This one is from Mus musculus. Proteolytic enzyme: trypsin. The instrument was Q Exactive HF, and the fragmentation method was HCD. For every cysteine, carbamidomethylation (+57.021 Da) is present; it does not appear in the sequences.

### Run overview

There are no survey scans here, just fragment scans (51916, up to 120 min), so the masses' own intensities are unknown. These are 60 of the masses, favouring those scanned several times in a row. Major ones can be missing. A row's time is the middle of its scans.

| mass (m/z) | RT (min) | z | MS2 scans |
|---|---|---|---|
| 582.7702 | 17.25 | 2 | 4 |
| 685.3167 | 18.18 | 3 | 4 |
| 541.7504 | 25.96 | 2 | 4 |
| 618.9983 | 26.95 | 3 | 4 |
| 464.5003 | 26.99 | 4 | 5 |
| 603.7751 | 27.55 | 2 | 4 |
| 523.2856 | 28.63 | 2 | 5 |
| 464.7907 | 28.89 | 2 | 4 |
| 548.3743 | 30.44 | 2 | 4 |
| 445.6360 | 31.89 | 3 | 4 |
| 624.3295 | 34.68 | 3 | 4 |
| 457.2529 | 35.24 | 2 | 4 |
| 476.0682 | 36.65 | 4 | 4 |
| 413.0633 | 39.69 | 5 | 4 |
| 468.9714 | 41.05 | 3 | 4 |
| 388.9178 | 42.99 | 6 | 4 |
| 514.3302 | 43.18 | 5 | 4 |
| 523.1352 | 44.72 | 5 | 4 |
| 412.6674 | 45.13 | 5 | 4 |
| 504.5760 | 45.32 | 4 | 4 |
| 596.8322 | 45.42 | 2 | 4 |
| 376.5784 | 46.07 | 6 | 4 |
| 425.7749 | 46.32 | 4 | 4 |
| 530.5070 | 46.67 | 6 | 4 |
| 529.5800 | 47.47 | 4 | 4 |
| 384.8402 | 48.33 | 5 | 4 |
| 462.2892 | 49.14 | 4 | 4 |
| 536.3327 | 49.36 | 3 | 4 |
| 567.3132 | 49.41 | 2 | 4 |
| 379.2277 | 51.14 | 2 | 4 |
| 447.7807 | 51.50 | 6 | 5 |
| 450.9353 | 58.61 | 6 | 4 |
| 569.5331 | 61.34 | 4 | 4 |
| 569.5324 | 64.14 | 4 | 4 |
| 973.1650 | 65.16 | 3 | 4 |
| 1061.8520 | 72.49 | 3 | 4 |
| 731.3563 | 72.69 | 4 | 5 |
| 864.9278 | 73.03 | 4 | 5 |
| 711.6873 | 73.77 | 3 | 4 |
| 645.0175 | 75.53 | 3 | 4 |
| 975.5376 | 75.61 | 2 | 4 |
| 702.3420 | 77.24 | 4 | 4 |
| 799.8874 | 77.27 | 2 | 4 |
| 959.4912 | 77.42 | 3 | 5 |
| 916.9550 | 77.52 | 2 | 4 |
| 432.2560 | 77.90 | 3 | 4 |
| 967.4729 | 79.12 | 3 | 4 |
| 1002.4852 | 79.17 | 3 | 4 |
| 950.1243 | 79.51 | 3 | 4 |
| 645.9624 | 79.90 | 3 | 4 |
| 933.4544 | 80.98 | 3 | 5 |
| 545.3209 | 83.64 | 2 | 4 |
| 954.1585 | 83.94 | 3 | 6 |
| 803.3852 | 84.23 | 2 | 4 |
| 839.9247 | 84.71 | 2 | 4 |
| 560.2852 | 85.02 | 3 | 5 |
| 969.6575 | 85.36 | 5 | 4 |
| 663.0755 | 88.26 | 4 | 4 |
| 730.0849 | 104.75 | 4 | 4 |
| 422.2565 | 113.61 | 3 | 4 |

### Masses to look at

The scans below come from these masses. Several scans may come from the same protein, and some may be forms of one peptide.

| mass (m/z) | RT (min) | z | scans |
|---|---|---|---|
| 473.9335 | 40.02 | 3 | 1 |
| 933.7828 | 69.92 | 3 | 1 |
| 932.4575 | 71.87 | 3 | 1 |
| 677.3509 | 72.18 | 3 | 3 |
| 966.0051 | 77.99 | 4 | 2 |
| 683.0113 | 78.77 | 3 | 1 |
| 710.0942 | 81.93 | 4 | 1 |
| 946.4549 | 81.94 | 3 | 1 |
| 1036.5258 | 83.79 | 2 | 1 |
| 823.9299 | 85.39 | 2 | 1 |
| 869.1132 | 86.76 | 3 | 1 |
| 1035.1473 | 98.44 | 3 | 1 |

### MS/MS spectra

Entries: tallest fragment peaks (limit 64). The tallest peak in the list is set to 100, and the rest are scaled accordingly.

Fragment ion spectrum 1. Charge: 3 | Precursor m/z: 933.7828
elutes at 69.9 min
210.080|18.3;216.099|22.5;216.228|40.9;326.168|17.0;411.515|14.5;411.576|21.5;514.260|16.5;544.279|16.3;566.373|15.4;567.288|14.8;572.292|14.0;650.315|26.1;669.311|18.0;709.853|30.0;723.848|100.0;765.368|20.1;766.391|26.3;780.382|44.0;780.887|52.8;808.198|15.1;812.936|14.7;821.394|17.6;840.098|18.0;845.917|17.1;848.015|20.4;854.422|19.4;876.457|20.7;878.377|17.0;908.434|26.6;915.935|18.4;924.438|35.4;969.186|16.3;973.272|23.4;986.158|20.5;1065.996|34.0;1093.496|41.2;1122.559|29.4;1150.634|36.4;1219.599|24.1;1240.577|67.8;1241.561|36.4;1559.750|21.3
Top hit: SGAFGHLFRPDNFIFGQSGAGNNW(kyn)AK
Chance of being right: 0.35
Source protein: Tubulin beta-3 chain (Tubb3, Q9ERD7), if the peptide is right
Peak annotations: 216.10 is b3; 650.32 is b12^2+; 723.85 is b13^2+; 780.38 is b14^2+; 780.89 is b14^2+ iso1; 821.39 is y8; 908.43 is y9; 1093.50 is y11; 1240.58 is y12; 1559.75 is b14

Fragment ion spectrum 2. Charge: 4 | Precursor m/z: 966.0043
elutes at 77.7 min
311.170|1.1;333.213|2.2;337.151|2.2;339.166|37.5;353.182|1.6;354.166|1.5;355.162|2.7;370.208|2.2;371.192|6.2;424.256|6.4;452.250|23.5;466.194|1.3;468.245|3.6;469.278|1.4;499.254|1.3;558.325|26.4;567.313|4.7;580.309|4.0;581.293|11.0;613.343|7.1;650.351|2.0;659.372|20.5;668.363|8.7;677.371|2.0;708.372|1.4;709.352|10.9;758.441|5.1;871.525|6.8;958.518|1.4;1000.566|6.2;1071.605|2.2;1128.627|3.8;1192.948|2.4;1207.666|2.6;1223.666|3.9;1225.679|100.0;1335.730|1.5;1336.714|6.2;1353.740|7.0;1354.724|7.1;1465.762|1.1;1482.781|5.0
Top hit: LATPTYGDLNHLVSATM(ox)SGVTTSLRFPGQLNADLRK
Chance of being right: 0.60
Source protein: Tubulin beta-3 chain (Tubb3, Q9ERD7), if the peptide is right
Peak annotations: 1482.78 is b14

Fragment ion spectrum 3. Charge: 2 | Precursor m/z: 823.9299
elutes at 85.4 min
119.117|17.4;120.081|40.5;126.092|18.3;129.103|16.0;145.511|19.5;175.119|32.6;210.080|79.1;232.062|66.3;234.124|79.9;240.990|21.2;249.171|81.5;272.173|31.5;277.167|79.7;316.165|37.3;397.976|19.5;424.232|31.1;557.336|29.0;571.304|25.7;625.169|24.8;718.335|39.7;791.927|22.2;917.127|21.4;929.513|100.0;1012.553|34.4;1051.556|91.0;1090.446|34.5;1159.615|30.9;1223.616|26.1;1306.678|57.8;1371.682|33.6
Top hit: (+26)-LHFFM(ox)PGFAPLTAR
Chance of being right: 0.40
Source protein: Tubulin beta-3 chain (Tubb3, Q9ERD7) (or a close relative), if the peptide is right
Peak annotations: 120.08 is immonium F; 175.12 is y1; 249.17 is a2; 277.17 is b2; 316.17 is internal-FAP; 424.23 is b3; 557.34 is y5; 571.30 is b4; 718.34 is b5; 791.93 is parent-CH4SO^2+; 929.51 is y9; 1012.55 is y10-CH4SO; 1159.62 is y11-CH4SO; 1223.62 is y11

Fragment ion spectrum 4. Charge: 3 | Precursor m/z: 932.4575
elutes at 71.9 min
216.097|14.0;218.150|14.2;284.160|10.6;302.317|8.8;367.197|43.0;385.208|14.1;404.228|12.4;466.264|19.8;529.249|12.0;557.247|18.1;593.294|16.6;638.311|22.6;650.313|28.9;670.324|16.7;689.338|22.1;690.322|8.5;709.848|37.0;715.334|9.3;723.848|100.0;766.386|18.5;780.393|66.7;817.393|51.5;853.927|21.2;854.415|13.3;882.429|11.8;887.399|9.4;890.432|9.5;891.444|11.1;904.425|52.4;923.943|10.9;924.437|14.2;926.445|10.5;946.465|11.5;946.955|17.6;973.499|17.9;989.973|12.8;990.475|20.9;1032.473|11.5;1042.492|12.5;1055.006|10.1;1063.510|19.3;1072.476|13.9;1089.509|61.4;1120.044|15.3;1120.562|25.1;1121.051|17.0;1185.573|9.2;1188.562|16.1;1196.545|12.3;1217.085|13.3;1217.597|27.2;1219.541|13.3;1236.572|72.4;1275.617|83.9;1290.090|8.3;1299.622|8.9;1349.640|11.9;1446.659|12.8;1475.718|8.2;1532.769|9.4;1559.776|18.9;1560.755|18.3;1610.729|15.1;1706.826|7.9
Top hit: SGAFGHLFRPDNFIFGQSGAGNNWAK
Chance of being right: 0.99
Source protein: Tubulin beta-3 chain (Tubb3, Q9ERD7)
Peak annotations: 216.10 is b3; 218.15 is y2; 404.23 is y3; 529.25 is a6; 557.25 is b6; 593.29 is b11^2+; 650.31 is b12^2+; 670.32 is b7; 689.34 is y6; 715.33 is b13-NH3^2+; 723.85 is b13^2+; 780.39 is b14^2+; 817.39 is b8; 853.93 is b15^2+; 882.43 is b16^2+; 887.40 is y9-NH3; 904.43 is y9; 926.45 is parent-H2O^3+; 946.47 is b17^2+; 973.50 is b9; 989.97 is b18^2+; 990.48 is b18^2+ iso1; 1032.47 is y10; 1055.01 is y19-NH3^2+; 1063.51 is y19^2+; 1072.48 is y11-NH3; 1089.51 is y11; 1120.04 is y20^2+; 1185.57 is b11; 1188.56 is y21^2+; 1196.55 is b23^2+; 1217.09 is y22^2+; 1217.60 is y22^2+ iso1; 1219.54 is y12-NH3; 1236.57 is y12; 1299.62 is b12; 1349.64 is y13; 1559.78 is b14; 1706.83 is b15

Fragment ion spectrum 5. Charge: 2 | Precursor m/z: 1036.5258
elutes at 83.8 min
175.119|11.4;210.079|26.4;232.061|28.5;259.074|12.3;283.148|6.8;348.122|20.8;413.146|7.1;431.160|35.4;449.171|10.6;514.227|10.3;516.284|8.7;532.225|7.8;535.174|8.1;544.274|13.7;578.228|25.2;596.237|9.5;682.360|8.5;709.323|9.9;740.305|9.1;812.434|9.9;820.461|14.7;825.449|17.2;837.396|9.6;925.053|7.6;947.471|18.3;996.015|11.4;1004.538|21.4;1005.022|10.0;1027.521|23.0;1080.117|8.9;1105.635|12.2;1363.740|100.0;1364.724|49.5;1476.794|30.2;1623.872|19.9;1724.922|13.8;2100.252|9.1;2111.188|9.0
Top hit: (+26)-M(ox)SSTFIGNSTAIQELFKR
Chance of being right: 0.40
Source protein: Tubulin beta-3 chain (Tubb3, Q9ERD7), if the peptide is right
Peak annotations: 175.12 is y1; 348.12 is b3; 431.16 is b4-H2O; 449.17 is b4; 578.23 is b5-H2O; 596.24 is b5; 682.36 is y12^2+; 709.32 is b6; 812.43 is y14^2+; 820.46 is y6; 1027.52 is parent-H2O^2+; 1105.64 is y9; 1363.74 is y12; 1476.79 is y13; 1623.87 is y14; 1724.92 is y15

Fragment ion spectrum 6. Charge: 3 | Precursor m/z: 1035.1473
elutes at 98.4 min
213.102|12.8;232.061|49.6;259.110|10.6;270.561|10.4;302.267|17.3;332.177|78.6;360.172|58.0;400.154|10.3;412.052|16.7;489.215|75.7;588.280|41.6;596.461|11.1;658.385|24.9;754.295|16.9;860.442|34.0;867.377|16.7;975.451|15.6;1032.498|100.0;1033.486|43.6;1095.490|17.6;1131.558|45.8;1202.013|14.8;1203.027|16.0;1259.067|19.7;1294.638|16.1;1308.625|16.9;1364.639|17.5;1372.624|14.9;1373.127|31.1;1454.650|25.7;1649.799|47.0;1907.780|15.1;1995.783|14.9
Top hit: (+26)-FWEVISDEHGIDPSGNYVGDSDLQLER
Chance of being right: 0.40
Source protein: Tubulin beta-3 chain (Tubb3, Q9ERD7), if the peptide is right
Peak annotations: 332.18 is a2; 360.17 is b2; 489.22 is b3; 588.28 is b4; 658.39 is y5; 860.44 is y7; 1032.50 is y9; 1131.56 is y10; 1294.64 is y11; 1372.62 is y25^2+; 1373.13 is y25^2+ iso1; 1454.65 is b12; 1649.80 is y15

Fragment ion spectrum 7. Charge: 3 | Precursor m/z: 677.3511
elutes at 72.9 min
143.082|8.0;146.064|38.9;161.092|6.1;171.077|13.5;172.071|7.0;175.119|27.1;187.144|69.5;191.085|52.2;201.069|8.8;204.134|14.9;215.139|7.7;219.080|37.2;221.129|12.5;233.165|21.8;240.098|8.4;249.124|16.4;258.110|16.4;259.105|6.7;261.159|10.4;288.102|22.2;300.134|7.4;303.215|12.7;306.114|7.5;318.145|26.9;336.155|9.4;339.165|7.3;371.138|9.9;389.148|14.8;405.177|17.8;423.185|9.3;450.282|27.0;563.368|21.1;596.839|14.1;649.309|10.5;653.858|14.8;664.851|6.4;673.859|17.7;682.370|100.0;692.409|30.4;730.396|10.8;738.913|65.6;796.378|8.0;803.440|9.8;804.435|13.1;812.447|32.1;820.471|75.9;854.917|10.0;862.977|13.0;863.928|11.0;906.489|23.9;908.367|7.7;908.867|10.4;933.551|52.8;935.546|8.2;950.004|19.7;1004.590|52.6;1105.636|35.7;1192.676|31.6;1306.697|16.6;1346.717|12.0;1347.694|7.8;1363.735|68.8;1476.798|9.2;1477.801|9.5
Top hit: MSSTFIGNSTAIQELFKR
Chance of being right: 0.98
Source protein: Tubulin beta-3 chain (Tubb3, Q9ERD7)
Peak annotations: 172.07 is internal-GN; 175.12 is y1; 191.09 is a2; 201.07 is b2-H2O; 219.08 is b2; 221.13 is internal-TF-CO; 233.17 is internal-FI-CO; 240.10 is internal-QE-H2O; 249.12 is internal-TF; 258.11 is internal-QE; 259.11 is internal-GNS; 261.16 is internal-FI; 288.10 is b3-H2O; 303.22 is y2; 306.11 is b3; 318.15 is internal-STF-H2O; 336.16 is internal-STF; 389.15 is b4-H2O; 423.19 is internal-SSTF; 450.28 is y3; 563.37 is y4; 596.84 is y10^2+; 649.31 is b6-H2O; 653.86 is y11^2+; 673.86 is y12-NH3^2+; 682.37 is y12^2+; 692.41 is y5; 730.40 is y13-NH3^2+; 738.91 is y13^2+; 803.44 is y6-NH3; 812.45 is y14^2+; 820.47 is y6; 862.98 is y15^2+; 906.49 is y16^2+; 933.55 is y7; 950.00 is y17^2+; 1004.59 is y8; 1105.64 is y9; 1192.68 is y10; 1346.72 is y12-NH3; 1363.74 is y12

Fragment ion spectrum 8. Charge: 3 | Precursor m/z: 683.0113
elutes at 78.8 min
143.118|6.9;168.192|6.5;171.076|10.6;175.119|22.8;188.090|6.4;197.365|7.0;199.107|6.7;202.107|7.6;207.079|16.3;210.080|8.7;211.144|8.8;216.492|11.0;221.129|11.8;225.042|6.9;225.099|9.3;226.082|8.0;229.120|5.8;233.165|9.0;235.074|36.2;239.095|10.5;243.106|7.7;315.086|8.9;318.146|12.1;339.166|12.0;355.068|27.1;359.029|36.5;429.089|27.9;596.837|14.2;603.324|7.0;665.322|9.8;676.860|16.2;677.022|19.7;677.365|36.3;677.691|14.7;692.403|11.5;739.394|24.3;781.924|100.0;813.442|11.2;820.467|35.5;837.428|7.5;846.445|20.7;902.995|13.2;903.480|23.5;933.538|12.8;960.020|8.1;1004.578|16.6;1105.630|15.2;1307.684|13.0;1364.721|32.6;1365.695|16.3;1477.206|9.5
Relative to scan 7, this peptide measures about 16.98 Da heavier. Shared peaks include that scan's y1, y5, y6, y7, y8, y9 and y10^2+.
Top hit: M(ox)SSTFIGN(deam)STAIQELFKR
Chance of being right: 0.98
Source protein: Tubulin beta-3 chain (Tubb3, Q9ERD7)
Peak annotations: 171.08 is b2-CH4SO; 175.12 is y1; 207.08 is a2; 235.07 is b2; 596.84 is y10^2+; 692.40 is y5; 739.39 is y13^2+; 820.47 is y6; 933.54 is y7; 1004.58 is y8; 1105.63 is y9; 1307.68 is y11; 1364.72 is y12

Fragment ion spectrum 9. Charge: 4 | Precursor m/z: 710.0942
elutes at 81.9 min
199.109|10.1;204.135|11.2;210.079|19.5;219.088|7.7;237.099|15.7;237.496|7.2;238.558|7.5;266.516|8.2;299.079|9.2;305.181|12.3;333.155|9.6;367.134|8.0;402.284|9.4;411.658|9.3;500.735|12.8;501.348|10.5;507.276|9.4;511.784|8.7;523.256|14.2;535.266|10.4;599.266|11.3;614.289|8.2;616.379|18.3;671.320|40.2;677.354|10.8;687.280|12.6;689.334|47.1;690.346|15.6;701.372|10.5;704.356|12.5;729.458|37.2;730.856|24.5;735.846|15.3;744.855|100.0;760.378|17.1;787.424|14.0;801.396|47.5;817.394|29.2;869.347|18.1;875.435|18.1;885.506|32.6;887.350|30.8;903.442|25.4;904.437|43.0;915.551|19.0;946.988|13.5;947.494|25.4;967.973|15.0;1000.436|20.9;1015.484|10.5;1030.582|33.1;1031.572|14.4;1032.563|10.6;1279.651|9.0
Top hit: unidentified

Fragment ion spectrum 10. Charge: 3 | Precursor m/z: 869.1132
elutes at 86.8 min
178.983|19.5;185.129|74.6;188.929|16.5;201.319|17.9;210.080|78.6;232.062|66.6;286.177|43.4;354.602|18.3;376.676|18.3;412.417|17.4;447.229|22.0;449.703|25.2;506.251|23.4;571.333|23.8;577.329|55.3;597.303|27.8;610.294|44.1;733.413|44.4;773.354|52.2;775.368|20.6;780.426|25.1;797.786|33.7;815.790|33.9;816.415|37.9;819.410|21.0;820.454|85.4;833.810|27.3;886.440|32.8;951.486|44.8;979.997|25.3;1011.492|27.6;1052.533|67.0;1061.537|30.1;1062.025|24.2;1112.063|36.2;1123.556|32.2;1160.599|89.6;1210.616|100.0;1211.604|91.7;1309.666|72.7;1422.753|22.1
Top hit: LATPTYGDLNHLVSATMSGVTTSLR
Chance of being right: 0.99
Source protein: Tubulin beta-3 chain (Tubb3, Q9ERD7)
Peak annotations: 185.13 is b2; 286.18 is b3; 577.33 is y5; 597.30 is y12-NH3^2+; 733.41 is y7; 780.43 is y15^2+; 819.41 is b16-NH3^2+; 820.45 is y8; 951.49 is y9; 980.00 is y19^2+; 1052.53 is y10; 1061.54 is y20^2+; 1112.06 is y21^2+; 1123.56 is y11; 1160.60 is y22^2+; 1210.62 is y12; 1309.67 is y13; 1422.75 is y14

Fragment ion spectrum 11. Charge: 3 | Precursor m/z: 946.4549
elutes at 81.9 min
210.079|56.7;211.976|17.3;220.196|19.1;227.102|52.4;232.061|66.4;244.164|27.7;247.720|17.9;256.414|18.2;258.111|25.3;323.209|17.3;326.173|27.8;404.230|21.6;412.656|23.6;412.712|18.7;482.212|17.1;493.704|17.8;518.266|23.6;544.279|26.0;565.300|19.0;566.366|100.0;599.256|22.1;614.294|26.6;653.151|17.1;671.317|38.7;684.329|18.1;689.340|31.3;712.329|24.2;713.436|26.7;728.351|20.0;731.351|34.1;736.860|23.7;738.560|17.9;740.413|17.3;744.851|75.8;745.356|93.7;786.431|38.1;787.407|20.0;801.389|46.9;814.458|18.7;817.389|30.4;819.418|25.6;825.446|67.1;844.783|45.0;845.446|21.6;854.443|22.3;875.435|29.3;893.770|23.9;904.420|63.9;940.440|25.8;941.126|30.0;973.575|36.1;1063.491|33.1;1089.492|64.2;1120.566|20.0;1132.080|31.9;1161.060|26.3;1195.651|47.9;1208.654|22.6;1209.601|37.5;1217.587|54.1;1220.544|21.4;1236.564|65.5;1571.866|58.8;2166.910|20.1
Compared with scan 4, this peptide measures about 41.99 Da heavier. Recurring here: that scan's y3, y6, y9, y11, y12 and y19^2+. Moved by the same mass, divided by the ion's charge: that scan's b7 to 712.33, b11^2+ to 614.29, b12^2+ to 671.32, b13^2+ to 744.85, b14^2+ to 801.39.
Top hit: (ac)-SGAFGHLFRPDNFIFGQSGAGNNWAK
Chance of being right: 0.75
Source protein: Tubulin beta-3 chain (Tubb3, Q9ERD7), if the peptide is right
Peak annotations: 258.11 is b3; 404.23 is y3; 518.27 is y4; 599.26 is b6; 614.29 is b11^2+; 671.32 is b12^2+; 689.34 is y6; 712.33 is b7; 744.85 is b13^2+; 745.36 is b13^2+ iso1; 801.39 is b14^2+; 817.39 is y8; 904.42 is y9; 940.44 is parent-H2O^3+; 1063.49 is y19^2+; 1089.49 is y11; 1209.60 is b11-H2O; 1217.59 is b23^2+; 1236.56 is y12

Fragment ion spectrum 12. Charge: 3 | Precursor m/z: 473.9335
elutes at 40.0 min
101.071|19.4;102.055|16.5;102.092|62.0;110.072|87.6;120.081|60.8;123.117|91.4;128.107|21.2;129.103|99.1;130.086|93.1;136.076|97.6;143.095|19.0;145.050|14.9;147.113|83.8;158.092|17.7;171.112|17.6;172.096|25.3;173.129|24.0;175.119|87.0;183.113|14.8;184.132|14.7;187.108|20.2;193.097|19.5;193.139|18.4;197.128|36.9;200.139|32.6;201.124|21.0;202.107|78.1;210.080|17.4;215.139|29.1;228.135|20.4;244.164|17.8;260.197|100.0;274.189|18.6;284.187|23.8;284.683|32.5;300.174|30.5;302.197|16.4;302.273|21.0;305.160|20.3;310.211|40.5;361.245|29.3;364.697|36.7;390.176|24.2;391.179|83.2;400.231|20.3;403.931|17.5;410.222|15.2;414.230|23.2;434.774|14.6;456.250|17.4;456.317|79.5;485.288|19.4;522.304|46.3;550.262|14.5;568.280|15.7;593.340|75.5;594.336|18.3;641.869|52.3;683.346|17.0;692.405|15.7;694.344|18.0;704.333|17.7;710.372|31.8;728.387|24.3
Top hit: HGRYLTVATVFR
Chance of being right: 0.90
Source protein: Tubulin beta-3 chain (Tubb3, Q9ERD7) (or a close relative)
Peak annotations: 110.07 is immonium H; 120.08 is immonium F; 136.08 is immonium Y; 158.09 is y1-NH3; 175.12 is y1; 305.16 is y2-NH3; 364.70 is b6^2+; 414.23 is b7^2+; 522.30 is y4; 593.34 is y5; 641.87 is y11^2+; 692.41 is y6; 710.37 is b6-H2O; 728.39 is b6

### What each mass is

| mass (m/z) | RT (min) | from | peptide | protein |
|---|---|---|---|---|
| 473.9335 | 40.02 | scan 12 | HGRYLTVATVFR | Tubb3 (or a close relative) |
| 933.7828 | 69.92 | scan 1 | SGAFGHLFRPDNFIFGQSGAGNNW(kyn)AK (only a guess) | Tubb3, if the peptide is right |
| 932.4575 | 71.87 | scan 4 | SGAFGHLFRPDNFIFGQSGAGNNWAK | Tubb3 |
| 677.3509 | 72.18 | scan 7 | MSSTFIGNSTAIQELFKR | Tubb3 |
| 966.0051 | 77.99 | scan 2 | LATPTYGDLNHLVSATM(ox)SGVTTSLRFPGQLNADLRK (uncertain) | Tubb3, if the peptide is right |
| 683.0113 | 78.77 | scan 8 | M(ox)SSTFIGN(deam)STAIQELFKR | Tubb3 |
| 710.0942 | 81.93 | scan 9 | not assigned | - |
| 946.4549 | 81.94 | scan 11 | (ac)-SGAFGHLFRPDNFIFGQSGAGNNWAK (uncertain) | Tubb3, if the peptide is right |
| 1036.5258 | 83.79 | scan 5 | (+26)-M(ox)SSTFIGNSTAIQELFKR (only a guess) | Tubb3, if the peptide is right |
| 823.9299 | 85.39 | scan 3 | (+26)-LHFFM(ox)PGFAPLTAR (only a guess) | Tubb3 (or a close relative), if the peptide is right |
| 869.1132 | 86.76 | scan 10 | LATPTYGDLNHLVSATMSGVTTSLR | Tubb3 |
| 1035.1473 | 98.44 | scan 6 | (+26)-FWEVISDEHGIDPSGNYVGDSDLQLER (only a guess) | Tubb3, if the peptide is right |

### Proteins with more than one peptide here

- Scans 4, 7, 8, 10 and 12: 4 peptides of Tubulin beta-3 chain (Tubb3, Q9ERD7). These scans cover residues 78-103, 217-241, 307-318 and 363-380 of its 450 residues. 1 of the peptides could also come from a close relative. Scans 1, 2, 3, 5, 6 and 11 may belong here too.